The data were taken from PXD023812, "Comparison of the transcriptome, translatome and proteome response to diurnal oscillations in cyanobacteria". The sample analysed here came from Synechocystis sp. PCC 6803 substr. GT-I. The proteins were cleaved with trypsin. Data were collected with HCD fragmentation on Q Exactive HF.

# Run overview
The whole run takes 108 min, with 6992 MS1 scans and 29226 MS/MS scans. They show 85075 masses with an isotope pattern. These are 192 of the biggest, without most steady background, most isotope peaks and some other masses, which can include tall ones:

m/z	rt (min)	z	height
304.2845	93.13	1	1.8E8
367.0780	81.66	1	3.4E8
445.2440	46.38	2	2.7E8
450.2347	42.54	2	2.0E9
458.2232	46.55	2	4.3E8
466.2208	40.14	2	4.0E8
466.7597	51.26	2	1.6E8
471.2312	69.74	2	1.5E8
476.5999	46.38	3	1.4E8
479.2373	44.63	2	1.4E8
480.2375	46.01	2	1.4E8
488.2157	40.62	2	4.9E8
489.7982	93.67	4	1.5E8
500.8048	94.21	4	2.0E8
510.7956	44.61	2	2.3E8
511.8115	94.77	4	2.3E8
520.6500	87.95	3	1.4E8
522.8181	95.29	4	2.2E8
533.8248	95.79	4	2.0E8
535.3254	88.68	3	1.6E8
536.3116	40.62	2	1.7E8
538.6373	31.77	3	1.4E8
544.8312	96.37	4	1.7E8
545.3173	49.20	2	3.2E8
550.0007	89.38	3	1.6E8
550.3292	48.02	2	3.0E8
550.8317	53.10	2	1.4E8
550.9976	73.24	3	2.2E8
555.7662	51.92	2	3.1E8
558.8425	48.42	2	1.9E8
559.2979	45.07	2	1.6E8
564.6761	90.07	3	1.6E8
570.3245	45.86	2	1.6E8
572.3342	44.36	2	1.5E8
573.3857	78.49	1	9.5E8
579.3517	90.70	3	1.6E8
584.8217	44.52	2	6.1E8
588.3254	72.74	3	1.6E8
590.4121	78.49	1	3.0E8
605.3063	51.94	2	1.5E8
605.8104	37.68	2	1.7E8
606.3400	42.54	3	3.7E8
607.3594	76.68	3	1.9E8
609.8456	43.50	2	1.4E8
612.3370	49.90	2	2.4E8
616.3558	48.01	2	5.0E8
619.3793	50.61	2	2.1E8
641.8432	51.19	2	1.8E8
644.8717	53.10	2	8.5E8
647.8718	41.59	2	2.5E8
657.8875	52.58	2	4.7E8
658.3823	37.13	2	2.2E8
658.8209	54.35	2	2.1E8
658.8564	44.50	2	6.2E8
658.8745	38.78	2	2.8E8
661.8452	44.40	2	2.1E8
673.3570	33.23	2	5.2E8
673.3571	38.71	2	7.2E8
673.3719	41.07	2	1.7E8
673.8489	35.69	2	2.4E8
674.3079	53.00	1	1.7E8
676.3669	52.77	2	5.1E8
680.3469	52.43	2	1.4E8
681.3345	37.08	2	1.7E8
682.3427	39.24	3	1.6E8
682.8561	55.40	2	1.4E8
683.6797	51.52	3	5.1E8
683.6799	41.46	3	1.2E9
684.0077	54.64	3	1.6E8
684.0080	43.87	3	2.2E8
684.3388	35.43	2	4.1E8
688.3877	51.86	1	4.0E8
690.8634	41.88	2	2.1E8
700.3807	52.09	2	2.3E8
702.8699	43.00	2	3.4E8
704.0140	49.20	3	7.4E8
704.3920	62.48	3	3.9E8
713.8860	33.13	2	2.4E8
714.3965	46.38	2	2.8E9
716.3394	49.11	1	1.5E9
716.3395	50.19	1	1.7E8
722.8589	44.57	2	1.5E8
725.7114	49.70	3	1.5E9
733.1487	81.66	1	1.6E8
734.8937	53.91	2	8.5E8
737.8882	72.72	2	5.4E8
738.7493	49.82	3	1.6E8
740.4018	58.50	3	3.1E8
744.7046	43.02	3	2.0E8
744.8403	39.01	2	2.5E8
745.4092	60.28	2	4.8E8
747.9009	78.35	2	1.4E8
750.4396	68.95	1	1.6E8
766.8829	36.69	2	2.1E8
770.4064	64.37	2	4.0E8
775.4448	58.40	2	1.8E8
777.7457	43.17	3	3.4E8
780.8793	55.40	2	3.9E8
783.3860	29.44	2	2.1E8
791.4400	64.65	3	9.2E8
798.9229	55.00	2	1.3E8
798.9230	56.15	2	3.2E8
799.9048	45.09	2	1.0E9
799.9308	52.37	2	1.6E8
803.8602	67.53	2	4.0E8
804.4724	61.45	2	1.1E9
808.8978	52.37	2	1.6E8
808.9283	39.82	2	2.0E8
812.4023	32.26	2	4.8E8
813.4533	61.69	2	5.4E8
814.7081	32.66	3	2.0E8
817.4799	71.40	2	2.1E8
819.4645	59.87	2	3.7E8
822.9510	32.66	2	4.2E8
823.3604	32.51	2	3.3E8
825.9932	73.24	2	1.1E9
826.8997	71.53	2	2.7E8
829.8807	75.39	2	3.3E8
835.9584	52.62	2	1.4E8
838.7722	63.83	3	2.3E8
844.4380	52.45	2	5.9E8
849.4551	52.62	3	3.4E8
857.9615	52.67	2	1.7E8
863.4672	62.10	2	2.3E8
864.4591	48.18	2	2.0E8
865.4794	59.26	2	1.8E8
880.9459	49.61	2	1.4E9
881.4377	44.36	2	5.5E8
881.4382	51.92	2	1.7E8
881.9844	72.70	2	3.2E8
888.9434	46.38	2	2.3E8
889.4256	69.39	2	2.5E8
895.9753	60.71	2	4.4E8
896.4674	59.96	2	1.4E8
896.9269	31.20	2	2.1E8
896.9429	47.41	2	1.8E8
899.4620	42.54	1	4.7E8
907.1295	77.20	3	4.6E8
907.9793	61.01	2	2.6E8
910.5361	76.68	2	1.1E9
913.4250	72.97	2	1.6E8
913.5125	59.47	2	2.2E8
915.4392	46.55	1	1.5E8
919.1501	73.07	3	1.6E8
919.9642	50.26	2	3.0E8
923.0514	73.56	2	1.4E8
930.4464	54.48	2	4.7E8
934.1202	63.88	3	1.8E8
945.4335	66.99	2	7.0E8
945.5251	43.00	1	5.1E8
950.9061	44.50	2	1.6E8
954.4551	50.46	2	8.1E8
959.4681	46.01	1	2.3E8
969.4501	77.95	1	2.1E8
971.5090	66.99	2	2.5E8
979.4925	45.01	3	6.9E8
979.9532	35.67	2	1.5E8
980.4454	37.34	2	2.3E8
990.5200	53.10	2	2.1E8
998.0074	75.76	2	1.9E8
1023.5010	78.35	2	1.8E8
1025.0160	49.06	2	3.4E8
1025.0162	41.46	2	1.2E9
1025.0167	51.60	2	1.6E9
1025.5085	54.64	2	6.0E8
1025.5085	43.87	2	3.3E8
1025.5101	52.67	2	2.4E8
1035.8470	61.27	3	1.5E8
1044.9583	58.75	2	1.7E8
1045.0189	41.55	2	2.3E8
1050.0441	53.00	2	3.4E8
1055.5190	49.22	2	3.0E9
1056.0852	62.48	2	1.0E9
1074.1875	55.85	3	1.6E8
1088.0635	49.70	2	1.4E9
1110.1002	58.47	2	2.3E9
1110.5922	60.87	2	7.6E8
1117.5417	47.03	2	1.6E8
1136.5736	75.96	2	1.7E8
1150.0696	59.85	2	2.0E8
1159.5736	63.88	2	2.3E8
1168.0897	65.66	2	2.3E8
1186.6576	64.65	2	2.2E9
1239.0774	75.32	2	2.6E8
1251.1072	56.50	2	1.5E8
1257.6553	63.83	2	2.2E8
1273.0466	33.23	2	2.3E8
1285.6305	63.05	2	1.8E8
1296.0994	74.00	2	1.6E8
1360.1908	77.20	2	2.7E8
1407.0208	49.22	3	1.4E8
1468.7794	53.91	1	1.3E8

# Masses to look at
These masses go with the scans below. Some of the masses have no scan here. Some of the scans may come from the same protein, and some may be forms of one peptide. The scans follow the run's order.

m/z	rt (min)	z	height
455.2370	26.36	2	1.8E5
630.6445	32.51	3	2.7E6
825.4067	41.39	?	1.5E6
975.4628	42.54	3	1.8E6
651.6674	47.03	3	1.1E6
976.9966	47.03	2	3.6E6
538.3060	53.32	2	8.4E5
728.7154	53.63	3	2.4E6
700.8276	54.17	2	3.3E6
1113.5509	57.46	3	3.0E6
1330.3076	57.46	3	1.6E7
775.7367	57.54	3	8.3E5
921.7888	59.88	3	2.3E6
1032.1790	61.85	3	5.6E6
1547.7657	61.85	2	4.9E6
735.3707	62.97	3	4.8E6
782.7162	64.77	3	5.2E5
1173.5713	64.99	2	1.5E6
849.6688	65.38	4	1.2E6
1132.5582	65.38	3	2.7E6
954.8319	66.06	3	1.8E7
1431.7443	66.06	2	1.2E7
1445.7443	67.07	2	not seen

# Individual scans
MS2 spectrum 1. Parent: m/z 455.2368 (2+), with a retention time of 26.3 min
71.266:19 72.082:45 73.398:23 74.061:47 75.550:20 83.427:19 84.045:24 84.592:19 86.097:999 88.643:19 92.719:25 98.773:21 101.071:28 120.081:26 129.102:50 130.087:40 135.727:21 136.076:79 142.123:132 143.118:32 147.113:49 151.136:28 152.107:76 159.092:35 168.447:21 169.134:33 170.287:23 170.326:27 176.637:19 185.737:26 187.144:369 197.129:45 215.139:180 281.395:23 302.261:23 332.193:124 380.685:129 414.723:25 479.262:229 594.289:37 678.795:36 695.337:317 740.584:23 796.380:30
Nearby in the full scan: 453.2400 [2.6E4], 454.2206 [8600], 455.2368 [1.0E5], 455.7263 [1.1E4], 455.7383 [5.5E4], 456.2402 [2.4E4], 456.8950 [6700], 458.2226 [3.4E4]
Top hit: LTTDFGQK [high, 99%]
From: Photosystem II extrinsic protein U (psbU, Q55332)
Fragment matches: 147.113 y1+, 332.193 y3+, 479.262 y4+, 594.289 y5+, 695.337 y6+, 796.380 y7+, 215.139 b2+, 129.102 y1-H2O+, 130.087 y1-NH3+, 197.129 b2-H2O+, 187.144 a2+, 74.061 imm T, 84.045 imm Q-NH3, 86.097 imm L/I, 101.071 imm Q, 120.081 imm F

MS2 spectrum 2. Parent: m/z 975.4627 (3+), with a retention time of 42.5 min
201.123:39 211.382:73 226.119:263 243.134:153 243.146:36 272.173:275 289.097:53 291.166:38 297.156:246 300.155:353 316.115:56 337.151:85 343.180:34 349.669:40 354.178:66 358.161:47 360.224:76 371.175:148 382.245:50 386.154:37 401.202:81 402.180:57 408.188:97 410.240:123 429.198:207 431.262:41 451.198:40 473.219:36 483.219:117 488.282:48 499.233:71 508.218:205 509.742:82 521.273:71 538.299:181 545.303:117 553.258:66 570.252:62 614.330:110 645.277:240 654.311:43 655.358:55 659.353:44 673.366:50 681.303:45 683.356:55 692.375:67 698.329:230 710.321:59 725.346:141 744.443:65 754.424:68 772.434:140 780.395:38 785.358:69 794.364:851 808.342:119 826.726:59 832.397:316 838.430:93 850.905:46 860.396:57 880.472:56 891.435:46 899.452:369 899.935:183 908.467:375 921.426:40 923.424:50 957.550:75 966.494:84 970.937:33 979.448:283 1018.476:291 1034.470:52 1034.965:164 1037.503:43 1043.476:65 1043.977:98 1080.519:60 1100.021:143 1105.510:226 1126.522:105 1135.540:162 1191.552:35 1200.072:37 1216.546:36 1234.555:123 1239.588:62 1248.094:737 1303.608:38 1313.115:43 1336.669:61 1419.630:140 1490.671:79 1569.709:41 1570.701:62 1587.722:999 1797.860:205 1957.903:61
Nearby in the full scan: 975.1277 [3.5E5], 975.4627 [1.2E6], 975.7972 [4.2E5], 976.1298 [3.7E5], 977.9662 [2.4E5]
Top hit: ADIEPQALQC[Carbamidomethyl]PIPAGQESPLYHGC[Carbamidomethyl]SGK with an M+1 precursor [high, 99%]
From: Sll0585 protein (sll0585, Q55865)
Fragment matches: 291.166 y3+, 451.198 y4+, 508.218 y5+, 645.277 y6+, 808.342 y7+, 921.426 y8+, 1018.476 y9+, 509.742 y9++, 1105.510 y10+, 553.258 y10++, 1234.555 y11+, 1419.630 y13+, 710.321 y13++, 1490.671 y14+, 1587.722 y15+, 794.364 y15++, 850.905 y16++, 1797.860 y17+, 1957.903 y18+, 979.448 y18++, 1043.476 y19++, 1100.021 y20++, 1135.540 y21++, 1248.094 y23++, 300.155 b3+, 429.198 b4+, 654.311 b6+, 725.346 b7+, 838.430 b8+, 966.494 b9+, 1126.522 b10+, 1216.546 y11-H2O+, 1569.709 y15-H2O+, 1570.701 y15-NH3+, 785.358 y15-H2O++, 970.937 y18-NH3++, 1034.470 y19-H2O++, 1034.965 y19-NH3++, 1239.588 y23-NH3++, 1303.608 y24-H2O++, 1200.072 b22-NH3++, 401.202 a4+, 226.119 int PQ, 243.134 int IE, 289.097 int QC[Carbamidomethyl], 297.156 int PQA, 354.178 int PAGQ, 358.161 int DIE, 371.175 int C[Carbamidomethyl]PI, 402.180 int LQC[Carbamidomethyl], 410.240 int PQAL, 473.219 int ALQC[Carbamidomethyl], 483.219 int PAGQE, 499.233 int LQC[Carbamidomethyl]P, 538.299 int PQALQ, 570.252 int PAGQES, 698.329 int PQALQC[Carbamidomethyl], 1043.977 y19++ M+1

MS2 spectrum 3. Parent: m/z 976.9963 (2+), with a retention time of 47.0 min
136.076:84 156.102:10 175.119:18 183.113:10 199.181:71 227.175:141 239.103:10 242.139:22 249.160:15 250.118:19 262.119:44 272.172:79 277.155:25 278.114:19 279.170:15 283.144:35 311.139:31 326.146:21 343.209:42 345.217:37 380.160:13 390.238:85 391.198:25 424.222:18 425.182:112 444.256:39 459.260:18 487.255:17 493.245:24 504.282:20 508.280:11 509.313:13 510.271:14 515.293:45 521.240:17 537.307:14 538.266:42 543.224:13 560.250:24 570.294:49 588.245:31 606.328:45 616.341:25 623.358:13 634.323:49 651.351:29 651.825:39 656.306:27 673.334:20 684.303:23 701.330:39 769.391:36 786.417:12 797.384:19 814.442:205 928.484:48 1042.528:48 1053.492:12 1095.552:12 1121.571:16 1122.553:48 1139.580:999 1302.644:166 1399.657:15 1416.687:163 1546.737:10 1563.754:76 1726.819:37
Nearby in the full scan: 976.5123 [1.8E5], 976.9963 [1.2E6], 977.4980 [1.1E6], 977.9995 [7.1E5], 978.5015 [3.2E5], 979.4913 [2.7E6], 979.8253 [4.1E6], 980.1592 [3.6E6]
Top hit: ILYFNYPNNPTTATAPR [high, 99%]
From: Aspartate aminotransferase (aspC, Q55679)
Fragment matches: 175.119 y1+, 272.172 y2+, 343.209 y3+, 444.256 y4+, 515.293 y5+, 616.341 y6+, 814.442 y8+, 928.484 y9+, 1042.528 y10+, 1139.580 y11+, 570.294 y11++, 1302.644 y12+, 651.825 y12++, 1416.687 y13+, 1563.754 y14+, 1726.819 y15+, 227.175 b2+, 390.238 b3+, 537.307 b4+, 651.351 b5+, 1121.571 y11-H2O+, 1122.553 y11-NH3+, 1399.657 y13-NH3+, 1546.737 y14-NH3+, 634.323 b5-NH3+, 797.384 b6-NH3+, 199.181 a2+, 509.313 a4+, 623.358 a5+, 249.160 int LY-CO, 250.118 int NY-CO, 262.119 int FN, 277.155 int LY, 278.114 int NY, 283.144 int YF-CO, 311.139 int YF, 326.146 int PNN, 424.222 int LYF, 425.182 int YFN, 538.266 int LYFN, 588.245 int YFNY, 136.076 imm Y

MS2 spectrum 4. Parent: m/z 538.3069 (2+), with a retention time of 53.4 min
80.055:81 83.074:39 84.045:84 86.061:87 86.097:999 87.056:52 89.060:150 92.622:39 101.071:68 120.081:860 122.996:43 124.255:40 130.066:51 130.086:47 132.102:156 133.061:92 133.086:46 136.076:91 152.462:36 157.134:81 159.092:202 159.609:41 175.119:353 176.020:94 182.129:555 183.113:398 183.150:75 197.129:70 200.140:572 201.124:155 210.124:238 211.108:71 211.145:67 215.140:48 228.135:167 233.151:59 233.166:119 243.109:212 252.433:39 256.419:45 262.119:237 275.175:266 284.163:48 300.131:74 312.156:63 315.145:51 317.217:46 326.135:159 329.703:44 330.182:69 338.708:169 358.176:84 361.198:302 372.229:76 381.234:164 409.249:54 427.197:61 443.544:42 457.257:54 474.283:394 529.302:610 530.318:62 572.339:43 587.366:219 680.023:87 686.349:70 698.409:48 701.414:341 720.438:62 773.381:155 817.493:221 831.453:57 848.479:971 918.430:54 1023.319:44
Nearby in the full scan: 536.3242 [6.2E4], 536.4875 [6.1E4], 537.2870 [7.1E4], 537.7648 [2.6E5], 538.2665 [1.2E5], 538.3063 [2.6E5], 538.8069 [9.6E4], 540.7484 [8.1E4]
Top hit: QVFNILWR [high, 99%]
From: Sll0585 protein (sll0585, Q55865)
Fragment matches: 175.119 y1+, 361.198 y2+, 474.283 y3+, 587.366 y4+, 701.414 y5+, 848.479 y6+, 228.135 b2+, 457.257 y3-NH3+, 831.453 y6-NH3+, 210.124 b2-H2O+, 211.108 b2-NH3+, 358.176 b3-NH3+, 101.071 a1+, 200.140 a2+, 529.302 precursor-H2O++, 262.119 int FN, 84.045 imm Q-NH3, 86.097 imm L/I, 87.056 imm N, 120.081 imm F, 159.092 imm W

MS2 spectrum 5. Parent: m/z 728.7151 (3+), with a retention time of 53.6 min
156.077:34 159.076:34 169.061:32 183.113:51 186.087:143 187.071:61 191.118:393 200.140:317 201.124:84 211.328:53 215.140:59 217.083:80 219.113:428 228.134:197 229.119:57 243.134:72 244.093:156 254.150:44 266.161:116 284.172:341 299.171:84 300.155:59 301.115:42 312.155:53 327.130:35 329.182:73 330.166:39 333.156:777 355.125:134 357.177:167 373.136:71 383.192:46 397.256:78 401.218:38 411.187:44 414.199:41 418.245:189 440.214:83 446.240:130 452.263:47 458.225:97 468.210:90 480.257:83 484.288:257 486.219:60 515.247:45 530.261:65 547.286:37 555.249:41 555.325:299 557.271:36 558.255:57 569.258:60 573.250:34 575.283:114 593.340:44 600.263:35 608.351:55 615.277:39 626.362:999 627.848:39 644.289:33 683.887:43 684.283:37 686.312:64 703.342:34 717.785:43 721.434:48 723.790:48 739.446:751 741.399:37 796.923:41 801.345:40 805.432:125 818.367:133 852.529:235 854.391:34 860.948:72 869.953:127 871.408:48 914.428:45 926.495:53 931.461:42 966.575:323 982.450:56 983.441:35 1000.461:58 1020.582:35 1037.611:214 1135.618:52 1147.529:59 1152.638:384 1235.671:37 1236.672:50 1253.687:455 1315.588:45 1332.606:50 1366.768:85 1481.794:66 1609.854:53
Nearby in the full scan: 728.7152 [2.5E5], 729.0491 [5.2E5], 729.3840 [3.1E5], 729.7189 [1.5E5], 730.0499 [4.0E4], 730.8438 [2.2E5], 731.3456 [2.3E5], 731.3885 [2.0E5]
Top hit: FANLEGADLTDANLIAASLHK [high, 99%]
From: HglK (hglK, P73963)
Fragment matches: 284.172 y2+, 397.256 y3+, 484.288 y4+, 555.325 y5+, 626.362 y6+, 739.446 y7+, 852.529 y8+, 966.575 y9+, 1037.611 y10+, 1152.638 y11+, 1253.687 y12+, 1366.768 y13+, 683.887 y13++, 1481.794 y14+, 741.399 y14++, 1609.854 y16+, 805.432 y16++, 869.953 y17++, 926.495 y18++, 219.113 b2+, 333.156 b3+, 446.240 b4+, 575.283 b5+, 703.342 b7+, 818.367 b8+, 931.461 b9+, 1147.529 b11+, 1332.606 b13+, 266.161 y2-H2O+, 608.351 y6-H2O+, 721.434 y7-H2O+, 1020.582 y10-NH3+, 1135.618 y11-NH3+, 1235.671 y12-H2O+, 796.923 y16-NH3++, 860.948 y17-H2O++, 557.271 b5-H2O+, 558.255 b5-NH3+, 615.277 b6-NH3+, 686.312 b7-NH3+, 801.345 b8-NH3+, 914.428 b9-NH3+, 1315.588 b13-NH3+, 191.118 a2+, 418.245 a4+, 547.286 a5+, 159.076 int AS, 169.061 int EG-H2O, 183.113 int SL-H2O, 186.087 int AN, 187.071 int EG, 200.140 int NL-CO, 201.124 int SL, 215.140 int LT, 217.083 int TD, 228.134 int NL, 229.119 int DL, 243.134 int LE, 244.093 int GAD, 299.171 int ANL, 300.155 int LEG, 301.115 int DAN, 312.155 int DLT-H2O, 330.166 int DLT, 357.177 int NLE, 373.136 int EGAD, 414.199 int NLEG, 1236.672 y12-H2O+ M+1

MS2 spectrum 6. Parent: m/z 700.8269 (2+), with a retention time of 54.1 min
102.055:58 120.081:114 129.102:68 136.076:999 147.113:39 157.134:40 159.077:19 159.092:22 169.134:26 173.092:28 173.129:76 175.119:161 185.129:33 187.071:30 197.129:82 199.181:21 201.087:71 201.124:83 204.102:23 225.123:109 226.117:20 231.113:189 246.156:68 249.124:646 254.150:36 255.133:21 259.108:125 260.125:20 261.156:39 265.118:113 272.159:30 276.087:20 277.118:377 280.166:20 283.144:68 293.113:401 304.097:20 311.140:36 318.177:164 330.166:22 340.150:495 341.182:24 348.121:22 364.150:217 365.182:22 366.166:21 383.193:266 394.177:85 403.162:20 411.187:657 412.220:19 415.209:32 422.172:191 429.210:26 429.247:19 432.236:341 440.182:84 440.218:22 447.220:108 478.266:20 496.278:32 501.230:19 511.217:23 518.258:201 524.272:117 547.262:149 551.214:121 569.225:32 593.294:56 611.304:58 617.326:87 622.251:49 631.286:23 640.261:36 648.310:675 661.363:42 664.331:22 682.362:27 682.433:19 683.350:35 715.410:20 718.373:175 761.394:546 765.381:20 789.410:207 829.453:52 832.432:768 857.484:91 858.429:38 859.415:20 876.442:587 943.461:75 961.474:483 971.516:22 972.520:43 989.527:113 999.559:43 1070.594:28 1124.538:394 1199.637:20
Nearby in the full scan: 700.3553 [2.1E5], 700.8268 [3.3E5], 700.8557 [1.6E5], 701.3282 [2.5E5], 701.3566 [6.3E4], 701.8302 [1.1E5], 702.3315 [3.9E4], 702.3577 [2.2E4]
Top hit: EFYEAITDWAR [high, 99%]
From: Aspartate aminotransferase (aspC, Q55679)
Fragment matches: 175.119 y1+, 246.156 y2+, 432.236 y3+, 547.262 y4+, 648.310 y5+, 761.394 y6+, 832.432 y7+, 961.474 y8+, 1124.538 y9+, 277.118 b2+, 440.182 b3+, 569.225 b4+, 640.261 b5+, 415.209 y3-NH3+, 631.286 y5-NH3+, 943.461 y8-H2O+, 259.108 b2-H2O+, 422.172 b3-H2O+, 551.214 b4-H2O+, 622.251 b5-H2O+, 102.055 a1+, 249.124 a2+, 157.134 int AI-CO, 173.092 int EA-CO, 185.129 int AI, 201.087 int EA, 265.118 int YE-CO, 283.144 int FY-CO, 293.113 int YE, 311.140 int FY, 330.166 int ITD, 364.150 int YEA, 403.162 int TDW, 511.217 int FYEA, 120.081 imm F, 136.076 imm Y, 159.092 imm W

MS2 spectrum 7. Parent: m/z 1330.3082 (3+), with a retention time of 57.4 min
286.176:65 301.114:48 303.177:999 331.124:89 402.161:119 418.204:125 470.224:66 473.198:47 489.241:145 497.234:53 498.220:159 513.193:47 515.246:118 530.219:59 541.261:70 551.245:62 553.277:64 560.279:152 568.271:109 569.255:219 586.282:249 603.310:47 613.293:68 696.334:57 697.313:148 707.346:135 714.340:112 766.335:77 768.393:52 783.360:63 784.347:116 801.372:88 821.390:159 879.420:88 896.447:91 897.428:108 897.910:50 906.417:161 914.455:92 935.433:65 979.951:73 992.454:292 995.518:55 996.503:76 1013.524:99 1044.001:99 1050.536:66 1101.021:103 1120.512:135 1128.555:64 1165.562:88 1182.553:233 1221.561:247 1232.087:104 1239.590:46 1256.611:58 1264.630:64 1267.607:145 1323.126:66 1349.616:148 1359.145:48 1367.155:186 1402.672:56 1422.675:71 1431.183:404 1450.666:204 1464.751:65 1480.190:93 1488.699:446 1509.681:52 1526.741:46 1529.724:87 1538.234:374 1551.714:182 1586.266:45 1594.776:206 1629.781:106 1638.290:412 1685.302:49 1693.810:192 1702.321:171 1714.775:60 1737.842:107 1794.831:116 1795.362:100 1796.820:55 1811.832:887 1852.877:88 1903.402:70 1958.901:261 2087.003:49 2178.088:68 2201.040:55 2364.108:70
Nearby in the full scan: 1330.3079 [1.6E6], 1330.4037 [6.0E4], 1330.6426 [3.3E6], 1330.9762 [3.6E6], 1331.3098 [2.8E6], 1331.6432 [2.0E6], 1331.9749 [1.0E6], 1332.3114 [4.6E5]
Top hit: no confident match

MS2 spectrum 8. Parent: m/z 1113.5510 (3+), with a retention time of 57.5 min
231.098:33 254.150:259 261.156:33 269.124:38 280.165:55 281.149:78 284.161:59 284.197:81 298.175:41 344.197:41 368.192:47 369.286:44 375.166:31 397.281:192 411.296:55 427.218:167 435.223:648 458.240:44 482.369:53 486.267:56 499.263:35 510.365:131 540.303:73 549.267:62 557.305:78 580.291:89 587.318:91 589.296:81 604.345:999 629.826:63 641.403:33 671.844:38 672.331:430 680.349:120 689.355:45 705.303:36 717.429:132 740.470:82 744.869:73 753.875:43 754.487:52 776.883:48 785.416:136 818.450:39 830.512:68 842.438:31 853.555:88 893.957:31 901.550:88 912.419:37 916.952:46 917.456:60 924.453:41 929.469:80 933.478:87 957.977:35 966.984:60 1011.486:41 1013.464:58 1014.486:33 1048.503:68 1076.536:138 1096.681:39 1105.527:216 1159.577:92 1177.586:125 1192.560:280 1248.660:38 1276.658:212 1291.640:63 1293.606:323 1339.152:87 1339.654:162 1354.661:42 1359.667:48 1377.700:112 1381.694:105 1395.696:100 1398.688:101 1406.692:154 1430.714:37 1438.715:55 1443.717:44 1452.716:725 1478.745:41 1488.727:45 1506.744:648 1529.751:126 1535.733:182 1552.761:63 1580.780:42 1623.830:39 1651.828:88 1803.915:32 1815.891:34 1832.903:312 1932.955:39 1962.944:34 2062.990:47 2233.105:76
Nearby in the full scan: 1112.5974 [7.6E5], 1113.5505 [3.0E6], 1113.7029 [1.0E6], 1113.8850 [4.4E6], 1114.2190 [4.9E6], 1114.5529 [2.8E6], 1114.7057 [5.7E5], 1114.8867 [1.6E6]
Top hit: SRLEAN[Deamidated]LGSFTVTEPSIELTSGDDRINPGVY [high, 99%]
From: Photosystem II extrinsic protein U (psbU, Q55332)
Fragment matches: 281.149 y2+, 435.223 y4+, 549.267 y5+, 818.450 y7+, 933.478 y8+, 1048.503 y9+, 1105.527 y10+, 1192.560 y11+, 1293.606 y12+, 1406.692 y13+, 1535.733 y14+, 1832.903 y17+, 916.952 y17++, 2062.990 y19+, 486.267 b4+, 557.305 b5+, 672.331 b6+, 785.416 b7+, 842.438 b8+, 929.469 b9+, 1076.536 b10+, 1177.586 b11+, 589.296 b11++, 1276.658 b12+, 1377.700 b13+, 689.355 b13++, 1506.744 b14+, 753.875 b14++, 1803.915 b17+, 1932.955 b18+, 966.984 b18++, 1339.152 b25++, 1395.696 b26++, 1452.716 b27++, 1529.751 b29++, 458.240 y8-H2O++, 1815.891 y17-NH3+, 1159.577 b11-H2O+, 580.291 b11-H2O++, 629.826 b12-H2O++, 680.349 b13-H2O++, 1488.727 b14-H2O+, 744.869 b14-H2O++, 957.977 b18-H2O++, 1443.717 b27-H2O++, 1248.660 a12+, 1478.745 a14+, 231.098 int TE, 254.150 int PGV, 269.124 int NPG, 280.165 int PSI-H2O, 298.175 int PSI, 368.192 int NPGV, 427.218 int VTEP, 499.263 int DRIN, 540.303 int PSIEL, 917.456 y17++ M+1, 1339.654 b25++ M+1

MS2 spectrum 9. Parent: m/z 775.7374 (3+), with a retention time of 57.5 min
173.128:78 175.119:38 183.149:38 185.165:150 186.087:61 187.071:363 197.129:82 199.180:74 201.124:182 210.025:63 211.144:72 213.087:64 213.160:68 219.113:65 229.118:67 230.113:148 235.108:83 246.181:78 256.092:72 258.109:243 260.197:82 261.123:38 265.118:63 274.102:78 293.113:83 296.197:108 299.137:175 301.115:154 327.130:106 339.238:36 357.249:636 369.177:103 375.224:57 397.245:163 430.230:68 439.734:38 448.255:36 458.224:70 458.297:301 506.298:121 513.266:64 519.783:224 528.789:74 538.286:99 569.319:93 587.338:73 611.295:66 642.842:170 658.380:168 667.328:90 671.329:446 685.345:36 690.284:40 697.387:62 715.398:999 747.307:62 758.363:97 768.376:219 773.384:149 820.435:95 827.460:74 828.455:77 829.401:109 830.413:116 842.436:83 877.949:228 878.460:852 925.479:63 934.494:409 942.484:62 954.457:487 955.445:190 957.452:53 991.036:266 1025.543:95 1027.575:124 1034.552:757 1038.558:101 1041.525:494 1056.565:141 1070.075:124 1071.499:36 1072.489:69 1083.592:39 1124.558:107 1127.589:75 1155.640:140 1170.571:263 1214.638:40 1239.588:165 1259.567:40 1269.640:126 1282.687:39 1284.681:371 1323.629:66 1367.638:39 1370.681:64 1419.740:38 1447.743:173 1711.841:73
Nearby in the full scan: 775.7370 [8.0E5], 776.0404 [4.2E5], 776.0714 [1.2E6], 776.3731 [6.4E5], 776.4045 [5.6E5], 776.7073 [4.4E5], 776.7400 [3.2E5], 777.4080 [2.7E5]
Top hit: AN[Deamidated]ASLLDRITVEYYGAETPLK [high, 98%]
From: Ribosome-recycling factor (frr, P74456)
Fragment matches: 260.197 y2+, 357.249 y3+, 458.297 y4+, 587.338 y5+, 658.380 y6+, 715.398 y7+, 878.460 y8+, 439.734 y8++, 1041.525 y9+, 1170.571 y10+, 1269.640 y11+, 1370.681 y12+, 820.435 y14++, 877.949 y15++, 934.494 y16++, 991.036 y17++, 1034.552 y18++, 1070.075 y19++, 1127.589 y20++, 187.071 b2+, 258.109 b3+, 458.224 b5+, 842.436 b8+, 1056.565 b10+, 528.789 b10++, 1155.640 b11+, 1284.681 b12+, 642.842 b12++, 1447.743 b13+, 339.238 y3-H2O+, 697.387 y7-H2O+, 1025.543 y18-H2O++, 327.130 b4-H2O+, 1038.558 b10-H2O+, 519.783 b10-H2O++, 230.113 a3+, 430.230 a5+, 1419.740 a13+, 173.128 int SL-CO, 183.149 int PL-CO, 201.124 int SL, 211.144 int PL, 229.118 int LD, 256.092 int N[Deamidated]AS-H2O, 265.118 int EY-CO, 274.102 int N[Deamidated]AS, 293.113 int EY

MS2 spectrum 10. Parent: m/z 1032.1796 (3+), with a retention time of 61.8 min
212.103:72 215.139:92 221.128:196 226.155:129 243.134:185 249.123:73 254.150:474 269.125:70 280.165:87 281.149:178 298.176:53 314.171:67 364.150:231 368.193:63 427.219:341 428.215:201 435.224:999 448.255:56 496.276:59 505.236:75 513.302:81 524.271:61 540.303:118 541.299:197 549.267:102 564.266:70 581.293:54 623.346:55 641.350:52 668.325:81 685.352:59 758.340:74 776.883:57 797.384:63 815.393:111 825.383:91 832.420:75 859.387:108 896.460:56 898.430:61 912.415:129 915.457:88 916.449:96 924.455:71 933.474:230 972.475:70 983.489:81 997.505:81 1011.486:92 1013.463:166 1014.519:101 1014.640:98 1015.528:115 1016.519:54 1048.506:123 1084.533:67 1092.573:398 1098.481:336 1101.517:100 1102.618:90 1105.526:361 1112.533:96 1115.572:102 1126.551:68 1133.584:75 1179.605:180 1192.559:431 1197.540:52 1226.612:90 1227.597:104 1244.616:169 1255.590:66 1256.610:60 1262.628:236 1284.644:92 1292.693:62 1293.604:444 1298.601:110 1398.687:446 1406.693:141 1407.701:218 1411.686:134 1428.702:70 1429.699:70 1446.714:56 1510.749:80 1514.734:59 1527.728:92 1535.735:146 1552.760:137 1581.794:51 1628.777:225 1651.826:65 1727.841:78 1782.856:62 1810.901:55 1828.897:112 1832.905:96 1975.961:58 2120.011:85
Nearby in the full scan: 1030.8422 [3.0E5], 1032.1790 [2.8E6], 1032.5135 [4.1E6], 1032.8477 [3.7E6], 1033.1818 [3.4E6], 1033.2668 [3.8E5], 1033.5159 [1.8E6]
Relative to scan 8, the neutral mass is about 244.11 Da lighter. Recurring here: scan 8's y5+, y9+, y10+, y11+, y12+, y13+, y14+ and y17+. Shifted by that mass: that scan's b6+ to 428.215 (b4+ here), b7+ to 541.299 (b5+ here), b9+ to 685.352 (b7+ here), b10+ to 832.420 (b8+ here), b11+ to 933.474 (b9+ here).
Top hit: LEANLGSFTVTEPSIELTSGDDRINPGVY [high, 99%]
From: Photosystem II extrinsic protein U (psbU, Q55332)
Fragment matches: 281.149 y2+, 435.224 y4+, 549.267 y5+, 1048.506 y9+, 1105.526 y10+, 1192.559 y11+, 1293.604 y12+, 1406.693 y13+, 1535.735 y14+, 1832.905 y17+, 243.134 b2+, 314.171 b3+, 428.215 b4+, 541.299 b5+, 685.352 b7+, 832.420 b8+, 933.474 b9+, 1133.584 b11+, 1262.628 b12+, 1446.714 b14+, 1407.701 b27++, 972.475 y18-H2O++, 524.271 b5-NH3+, 581.293 b6-NH3+, 668.325 b7-NH3+, 815.393 b8-NH3+, 915.457 b9-H2O+, 916.449 b9-NH3+, 1014.519 b10-H2O+, 1115.572 b11-H2O+, 1244.616 b12-H2O+, 1428.702 b14-H2O+, 1398.687 b27-H2O++, 215.139 a2+, 513.302 a5+, 212.103 int NP, 221.128 int FT-CO, 249.123 int FT, 254.150 int PGV, 269.125 int NPG, 280.165 int PSI-H2O, 298.176 int PSI, 368.193 int NPGV, 427.219 int VTEP, 540.303 int PSIEL, 641.350 int PSIELT, 1015.528 b10-H2O+ M+1, 1429.699 b14-H2O+ M+1

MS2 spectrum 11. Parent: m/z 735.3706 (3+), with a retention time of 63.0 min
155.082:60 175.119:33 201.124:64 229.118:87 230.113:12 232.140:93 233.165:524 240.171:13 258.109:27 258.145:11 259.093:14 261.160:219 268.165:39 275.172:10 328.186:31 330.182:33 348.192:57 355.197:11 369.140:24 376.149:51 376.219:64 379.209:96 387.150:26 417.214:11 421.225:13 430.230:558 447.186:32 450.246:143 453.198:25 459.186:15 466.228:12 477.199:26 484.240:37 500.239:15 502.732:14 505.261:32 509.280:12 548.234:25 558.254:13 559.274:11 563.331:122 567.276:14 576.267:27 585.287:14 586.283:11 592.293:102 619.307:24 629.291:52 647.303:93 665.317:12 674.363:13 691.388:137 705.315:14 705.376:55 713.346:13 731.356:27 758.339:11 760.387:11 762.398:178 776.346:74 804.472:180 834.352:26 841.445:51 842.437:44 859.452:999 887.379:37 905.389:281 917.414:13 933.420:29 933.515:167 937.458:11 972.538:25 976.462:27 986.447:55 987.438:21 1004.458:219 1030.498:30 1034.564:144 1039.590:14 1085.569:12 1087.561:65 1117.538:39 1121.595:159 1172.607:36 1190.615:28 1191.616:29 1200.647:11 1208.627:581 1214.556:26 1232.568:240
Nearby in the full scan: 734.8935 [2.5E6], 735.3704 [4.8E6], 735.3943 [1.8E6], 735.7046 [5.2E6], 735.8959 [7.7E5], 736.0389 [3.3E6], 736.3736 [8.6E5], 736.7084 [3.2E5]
Top hit: APYDTVEEVLDIPGLSETQK [high, 99%]
From: Photosystem II extrinsic protein U (psbU, Q55332)
Fragment matches: 275.172 y2+, 376.219 y3+, 505.261 y4+, 592.293 y5+, 705.376 y6+, 762.398 y7+, 859.452 y8+, 430.230 y8++, 972.538 y9+, 1087.561 y10+, 1200.647 y11+, 447.186 b4+, 548.234 b5+, 647.303 b6+, 776.346 b7+, 905.389 b8+, 1004.458 b9+, 1117.538 b10+, 1232.568 b11+, 258.145 y2-NH3+, 841.445 y8-H2O+, 421.225 y8-H2O++, 629.291 b6-H2O+, 758.339 b7-H2O+, 887.379 b8-H2O+, 986.447 b9-H2O+, 1214.556 b11-H2O+, 619.307 a6+, 976.462 a9+, 155.082 int PG, 201.124 int TV, 229.118 int VE, 230.113 int TQ, 259.093 int EE, 268.165 int IPG, 328.186 int VLD, 355.197 int PGLS, 376.149 int PYD, 477.199 int PYDT, 484.240 int PGLSE, 576.267 int PYDTV, 585.287 int PGLSET

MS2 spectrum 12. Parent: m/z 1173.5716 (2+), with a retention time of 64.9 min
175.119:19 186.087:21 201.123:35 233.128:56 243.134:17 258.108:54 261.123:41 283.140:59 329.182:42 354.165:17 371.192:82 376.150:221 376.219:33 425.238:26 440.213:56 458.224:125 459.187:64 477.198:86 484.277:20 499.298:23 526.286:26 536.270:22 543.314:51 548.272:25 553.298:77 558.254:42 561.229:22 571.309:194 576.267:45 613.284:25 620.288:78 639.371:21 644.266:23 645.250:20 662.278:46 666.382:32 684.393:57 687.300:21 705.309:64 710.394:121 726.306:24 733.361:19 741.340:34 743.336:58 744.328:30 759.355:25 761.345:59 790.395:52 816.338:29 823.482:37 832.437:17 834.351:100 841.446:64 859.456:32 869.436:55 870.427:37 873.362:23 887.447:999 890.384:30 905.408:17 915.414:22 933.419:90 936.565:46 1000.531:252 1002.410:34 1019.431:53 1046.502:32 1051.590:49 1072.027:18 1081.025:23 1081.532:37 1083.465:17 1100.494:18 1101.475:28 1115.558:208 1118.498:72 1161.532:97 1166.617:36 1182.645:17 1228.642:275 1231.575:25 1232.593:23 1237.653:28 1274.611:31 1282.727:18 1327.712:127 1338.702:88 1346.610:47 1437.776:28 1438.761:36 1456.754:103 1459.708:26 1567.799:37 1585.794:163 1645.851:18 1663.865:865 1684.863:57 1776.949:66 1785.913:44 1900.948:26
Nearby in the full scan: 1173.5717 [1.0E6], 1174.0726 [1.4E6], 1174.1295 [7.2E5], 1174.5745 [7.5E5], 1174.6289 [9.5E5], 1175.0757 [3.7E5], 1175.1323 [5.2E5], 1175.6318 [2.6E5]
Top hit: NAPYDTVEEVLDIPGLS[Formyl]ETQK [fairly high, 85%]
From: Photosystem II extrinsic protein U (psbU, Q55332)
Fragment matches: 376.219 y3+, 620.288 y5+, 790.395 y7+, 887.447 y8+, 1000.531 y9+, 1115.558 y10+, 1228.642 y11+, 1327.712 y12+, 1456.754 y13+, 1585.794 y14+, 1684.863 y15+, 1785.913 y16+, 1900.948 y17+, 1081.025 y19++, 186.087 b2+, 283.140 b3+, 561.229 b5+, 662.278 b6+, 761.345 b7+, 890.384 b8+, 1019.431 b9+, 1118.498 b10+, 1231.575 b11+, 1346.610 b12+, 869.436 y8-H2O+, 870.427 y8-NH3+, 1072.027 y19-H2O++, 644.266 b6-H2O+, 645.250 b6-NH3+, 743.336 b7-H2O+, 873.362 b8-NH3+, 1002.410 b9-NH3+, 1100.494 b10-H2O+, 1101.475 b10-NH3+, 201.123 int TV, 233.128 int PY-CO, 261.123 int PY, 376.150 int PYD, 477.198 int PYDT, 576.267 int PYDTV, 613.284 int PGLS[Formyl]ET, 705.309 int PYDTVE, 1081.532 y19++ M+1

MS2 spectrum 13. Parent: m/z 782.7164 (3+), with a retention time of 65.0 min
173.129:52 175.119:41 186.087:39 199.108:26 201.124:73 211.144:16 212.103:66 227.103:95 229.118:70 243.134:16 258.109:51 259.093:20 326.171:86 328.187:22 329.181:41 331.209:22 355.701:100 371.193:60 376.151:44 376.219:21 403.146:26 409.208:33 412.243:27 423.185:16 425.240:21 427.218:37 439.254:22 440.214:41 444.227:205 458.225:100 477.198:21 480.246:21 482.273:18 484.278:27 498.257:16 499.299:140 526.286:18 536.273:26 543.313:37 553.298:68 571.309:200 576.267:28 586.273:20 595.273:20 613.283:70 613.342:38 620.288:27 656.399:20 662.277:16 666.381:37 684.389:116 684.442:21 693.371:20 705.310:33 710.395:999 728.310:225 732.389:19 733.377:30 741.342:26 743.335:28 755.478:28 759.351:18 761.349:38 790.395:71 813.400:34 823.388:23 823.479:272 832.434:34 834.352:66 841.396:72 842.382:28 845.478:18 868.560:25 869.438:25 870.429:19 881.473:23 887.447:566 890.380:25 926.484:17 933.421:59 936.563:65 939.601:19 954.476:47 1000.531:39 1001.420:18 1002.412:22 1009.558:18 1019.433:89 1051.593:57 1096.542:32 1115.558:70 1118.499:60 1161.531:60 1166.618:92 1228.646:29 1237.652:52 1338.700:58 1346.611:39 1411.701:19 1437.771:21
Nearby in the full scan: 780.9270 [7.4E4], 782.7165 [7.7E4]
The same neutral mass as scan 12, in a different charge state and at about the same time. The peaks in common include that scan's b12+, y3+, y5+, y7+, y8+, y9+, y10+ and y11+.
Top hit: NAPYDTVEEVLDIPGLS[Formyl]ETQK [fairly high, 85%]
From: Photosystem II extrinsic protein U (psbU, Q55332)
Fragment matches: 376.219 y3+, 620.288 y5+, 733.377 y6+, 790.395 y7+, 887.447 y8+, 444.227 y8++, 1000.531 y9+, 1115.558 y10+, 1228.646 y11+, 186.087 b2+, 662.277 b6+, 761.349 b7+, 1019.433 b9+, 1118.499 b10+, 1346.611 b12+, 869.438 y8-H2O+, 870.429 y8-NH3+, 743.335 b7-H2O+, 1001.420 b9-H2O+, 1002.412 b9-NH3+, 326.171 int DIP, 328.187 int VLD, 376.151 int PYD, 439.254 int LDIP, 477.198 int PYDT, 576.267 int PYDTV, 613.283 int PGLS[Formyl]ET, 705.310 int PYDTVE

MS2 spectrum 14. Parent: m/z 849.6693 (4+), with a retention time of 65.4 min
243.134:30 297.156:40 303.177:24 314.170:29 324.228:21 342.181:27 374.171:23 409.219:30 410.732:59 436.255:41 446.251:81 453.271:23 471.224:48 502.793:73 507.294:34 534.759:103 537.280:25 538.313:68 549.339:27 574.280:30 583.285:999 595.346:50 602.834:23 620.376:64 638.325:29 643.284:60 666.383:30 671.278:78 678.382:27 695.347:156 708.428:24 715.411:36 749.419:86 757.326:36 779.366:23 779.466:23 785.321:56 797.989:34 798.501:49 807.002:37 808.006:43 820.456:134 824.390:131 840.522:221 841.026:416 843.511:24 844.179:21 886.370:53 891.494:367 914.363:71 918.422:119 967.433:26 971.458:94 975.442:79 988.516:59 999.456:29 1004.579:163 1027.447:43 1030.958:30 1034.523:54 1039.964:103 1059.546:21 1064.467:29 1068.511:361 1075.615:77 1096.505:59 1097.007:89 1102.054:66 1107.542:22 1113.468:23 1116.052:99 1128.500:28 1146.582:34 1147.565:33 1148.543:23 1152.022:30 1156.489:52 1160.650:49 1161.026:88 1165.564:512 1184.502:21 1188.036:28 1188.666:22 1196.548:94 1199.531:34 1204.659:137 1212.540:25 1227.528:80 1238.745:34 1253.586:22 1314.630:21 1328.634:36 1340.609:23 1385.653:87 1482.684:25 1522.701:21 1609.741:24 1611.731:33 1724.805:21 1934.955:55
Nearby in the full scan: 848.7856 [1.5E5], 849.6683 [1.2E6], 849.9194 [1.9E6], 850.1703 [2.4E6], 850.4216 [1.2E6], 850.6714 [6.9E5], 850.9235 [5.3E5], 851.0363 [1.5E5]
Top hit: APQPIIEAAIAELENPESHGYPPFEGTQSFR [fairly high, 95%]; alternatively PAQPIIEAAIAELENPESHGYPPFEGTQSFR [very low, 5%]
The peaks leave doubt about the order of one residue pair.
From: Aspartate aminotransferase (aspC, Q55679)
Fragment matches (best match): 409.219 y3+, 537.280 y4+, 638.325 y5+, 695.347 y6+, 824.390 y7+, 971.458 y8+, 1068.511 y9+, 534.759 y9++, 1165.564 y10+, 583.285 y10++, 1328.634 y11+, 1385.653 y12+, 1522.701 y13+, 1609.741 y14+, 918.422 y16++, 975.442 y17++, 1039.964 y18++, 1096.505 y19++, 1161.026 y20++, 1196.548 y21++, 297.156 b3+, 507.294 b5+, 620.376 b6+, 749.419 b7+, 820.456 b8+, 891.494 b9+, 1004.579 b10+, 1075.615 b11+, 1204.659 b12+, 1034.523 b20++, 1116.052 b21++, 1148.543 y10-NH3+, 574.280 y10-H2O++, 1030.958 y18-H2O++, 1152.022 y20-H2O++, 1188.036 y21-NH3++, 1107.542 b21-NH3++, 243.134 int IE, 314.170 int IEA, 324.228 int PII, 342.181 int PPF, 374.171 int PFE, 436.255 int PQPI, 453.271 int PIIE, 471.224 int PPFE, 549.339 int PQPII, 595.346 int PIIEAA, 671.278 int PESHGY, 678.382 int PQPIIE, 1097.007 y19++ M+1

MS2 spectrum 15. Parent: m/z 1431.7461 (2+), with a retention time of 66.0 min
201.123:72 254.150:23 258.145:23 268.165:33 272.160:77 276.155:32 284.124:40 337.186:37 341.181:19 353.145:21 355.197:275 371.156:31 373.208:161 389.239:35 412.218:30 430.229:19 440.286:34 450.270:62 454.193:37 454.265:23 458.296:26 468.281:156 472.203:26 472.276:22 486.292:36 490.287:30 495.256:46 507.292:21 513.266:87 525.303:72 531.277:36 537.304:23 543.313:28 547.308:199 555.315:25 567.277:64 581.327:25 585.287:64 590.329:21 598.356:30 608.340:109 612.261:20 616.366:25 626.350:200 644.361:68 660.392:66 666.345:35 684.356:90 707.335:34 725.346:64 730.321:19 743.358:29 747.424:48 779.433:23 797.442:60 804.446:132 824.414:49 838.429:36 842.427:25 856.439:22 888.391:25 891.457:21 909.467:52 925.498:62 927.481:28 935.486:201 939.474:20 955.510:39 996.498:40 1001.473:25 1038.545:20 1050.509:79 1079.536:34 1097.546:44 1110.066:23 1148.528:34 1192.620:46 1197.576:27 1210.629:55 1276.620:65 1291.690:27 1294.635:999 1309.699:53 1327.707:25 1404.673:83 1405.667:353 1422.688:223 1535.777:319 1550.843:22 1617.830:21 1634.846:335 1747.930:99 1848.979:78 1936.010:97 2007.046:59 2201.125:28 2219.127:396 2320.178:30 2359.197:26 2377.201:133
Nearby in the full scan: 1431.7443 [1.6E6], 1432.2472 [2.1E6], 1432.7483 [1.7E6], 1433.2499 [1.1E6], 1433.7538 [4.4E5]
Top hit: SLATIGTPDASTIVIQPFDMGSIGTIEK [high, 99%]
From: Ribosome-recycling factor (frr, P74456)
Fragment matches: 276.155 y2+, 389.239 y3+, 490.287 y4+, 547.308 y5+, 660.392 y6+, 747.424 y7+, 804.446 y8+, 935.486 y9+, 1050.509 y10+, 1197.576 y11+, 1294.635 y12+, 1422.688 y13+, 1535.777 y14+, 1634.846 y15+, 1747.930 y16+, 1848.979 y17+, 1936.010 y18+, 2007.046 y19+, 2219.127 y21+, 1110.066 y21++, 2320.178 y22+, 2377.201 y23+, 201.123 b2+, 272.160 b3+, 373.208 b4+, 486.292 b5+, 543.313 b6+, 644.361 b7+, 856.439 b9+, 927.481 b10+, 1327.707 b14+, 258.145 y2-H2O+, 472.276 y4-H2O+, 1276.620 y12-H2O+, 1404.673 y13-H2O+, 1405.667 y13-NH3+, 1617.830 y15-NH3+, 2201.125 y21-H2O+, 2359.197 y23-H2O+, 254.150 b3-H2O+, 355.197 b4-H2O+, 468.281 b5-H2O+, 525.303 b6-H2O+, 626.350 b7-H2O+, 838.429 b9-H2O+, 909.467 b10-H2O+, 996.498 b11-H2O+, 1097.546 b12-H2O+, 1210.629 b13-H2O+, 1309.699 b14-H2O+, 1550.843 b16-H2O+, 458.296 a5+, 616.366 a7+, 284.124 int PDA, 371.156 int GTPD, 472.203 int PDAST, 585.287 int PDASTI

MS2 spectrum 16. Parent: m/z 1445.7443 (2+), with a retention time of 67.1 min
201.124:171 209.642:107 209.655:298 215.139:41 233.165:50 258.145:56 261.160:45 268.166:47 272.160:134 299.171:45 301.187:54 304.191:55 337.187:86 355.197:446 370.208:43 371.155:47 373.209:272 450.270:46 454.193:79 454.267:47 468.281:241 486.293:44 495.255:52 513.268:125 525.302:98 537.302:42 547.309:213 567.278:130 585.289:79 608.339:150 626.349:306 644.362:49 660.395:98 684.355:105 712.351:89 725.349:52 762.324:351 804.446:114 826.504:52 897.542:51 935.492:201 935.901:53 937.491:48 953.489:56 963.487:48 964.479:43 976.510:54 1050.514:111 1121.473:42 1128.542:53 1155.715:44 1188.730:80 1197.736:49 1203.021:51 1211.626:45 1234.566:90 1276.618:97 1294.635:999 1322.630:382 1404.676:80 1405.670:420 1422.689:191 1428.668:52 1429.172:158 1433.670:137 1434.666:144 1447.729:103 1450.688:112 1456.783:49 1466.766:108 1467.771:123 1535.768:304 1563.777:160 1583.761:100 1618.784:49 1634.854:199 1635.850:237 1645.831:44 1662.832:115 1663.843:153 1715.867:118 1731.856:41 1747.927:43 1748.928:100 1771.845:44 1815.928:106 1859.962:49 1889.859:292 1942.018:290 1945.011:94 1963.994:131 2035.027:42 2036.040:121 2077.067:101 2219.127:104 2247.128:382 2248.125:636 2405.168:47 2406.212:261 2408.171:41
Against scan 15, this peptide measures about 28.00 Da heavier. Recurring here: that scan's y8+, y9+, y10+, y12+, y13+, y14+, y15+ and y16+. Moved by the same mass: scan 15's y18+ to 1963.994, y19+ to 2035.027, y21+ to 2247.128, y23+ to 2405.168.
Top hit: SLATIGTPDAS[Formyl]TIVIQPFDMGSIGTIEK [low, 50%]; alternatively SLATIGTPDAST[Formyl]IVIQPFDMGSIGTIEK [very low, 35%]
The site of the modification is ambiguous.
From: Ribosome-recycling factor (frr, P74456)
Fragment matches (best match): 547.309 y5+, 660.395 y6+, 804.446 y8+, 935.492 y9+, 1050.514 y10+, 1294.635 y12+, 1422.689 y13+, 1535.768 y14+, 1634.854 y15+, 1747.927 y16+, 1963.994 y18+, 2035.027 y19+, 2247.128 y21+, 2405.168 y23+, 201.124 b2+, 272.160 b3+, 373.209 b4+, 486.293 b5+, 644.362 b7+, 258.145 y2-H2O+, 1276.618 y12-H2O+, 1404.676 y13-H2O+, 1405.670 y13-NH3+, 355.197 b4-H2O+, 468.281 b5-H2O+, 525.302 b6-H2O+, 626.349 b7-H2O+, 215.139 int TI, 371.155 int GTPD, 1635.850 y15+ M+1, 2248.125 y21+ M+1

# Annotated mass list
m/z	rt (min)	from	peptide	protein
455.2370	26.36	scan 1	LTTDFGQK	psbU
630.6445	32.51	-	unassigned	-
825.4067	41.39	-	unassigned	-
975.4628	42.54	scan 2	ADIEPQALQC[Carbamidomethyl]PIPAGQESPLYHGC[Carbamidomethyl]SGK with an M+1 precursor	Sll0585 protein (Q55865)
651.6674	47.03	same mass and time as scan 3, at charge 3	ILYFNYPNNPTTATAPR	aspC
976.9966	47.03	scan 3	ILYFNYPNNPTTATAPR	aspC
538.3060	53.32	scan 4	QVFNILWR	Sll0585 protein (Q55865)
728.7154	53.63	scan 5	FANLEGADLTDANLIAASLHK	hglK
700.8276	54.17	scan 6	EFYEAITDWAR	aspC
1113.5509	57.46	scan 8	SRLEAN[Deamidated]LGSFTVTEPSIELTSGDDRINPGVY	psbU
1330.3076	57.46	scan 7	unassigned	-
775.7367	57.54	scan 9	AN[Deamidated]ASLLDRITVEYYGAETPLK	frr
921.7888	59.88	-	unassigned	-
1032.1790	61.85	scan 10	LEANLGSFTVTEPSIELTSGDDRINPGVY	psbU
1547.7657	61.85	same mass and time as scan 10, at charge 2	LEANLGSFTVTEPSIELTSGDDRINPGVY	psbU
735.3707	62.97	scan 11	APYDTVEEVLDIPGLSETQK	psbU
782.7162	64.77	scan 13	NAPYDTVEEVLDIPGLS[Formyl]ETQK	psbU
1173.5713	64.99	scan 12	NAPYDTVEEVLDIPGLS[Formyl]ETQK	psbU
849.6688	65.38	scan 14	APQPIIEAAIAELENPESHGYPPFEGTQSFR	aspC
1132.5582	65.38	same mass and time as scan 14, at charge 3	APQPIIEAAIAELENPESHGYPPFEGTQSFR	aspC
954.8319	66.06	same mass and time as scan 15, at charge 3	SLATIGTPDASTIVIQPFDMGSIGTIEK	frr
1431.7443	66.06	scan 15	SLATIGTPDASTIVIQPFDMGSIGTIEK	frr
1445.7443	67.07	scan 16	SLATIGTPDAS[Formyl]TIVIQPFDMGSIGTIEK (site uncertain)	frr

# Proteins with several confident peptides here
- Scans 1, 8, 10, 11, 12 and 13: 5 peptides of Photosystem II extrinsic protein U (psbU, Q55332). These scans cover residues 45-52 and 80-131 of its 131 residues.
- Scans 2 and 4: 2 peptides of Sll0585 protein (sll0585, Q55865). These scans cover residues 121-155 of its 342 residues.
- Scans 3, 6 and 14: 3 peptides of Aspartate aminotransferase (aspC, Q55679). These scans cover residues 49-79 and 173-200 of its 394 residues.
- Scans 9, 15 and 16: 2 peptides of Ribosome-recycling factor (frr, P74456). These scans cover residues 29-77 of its 182 residues.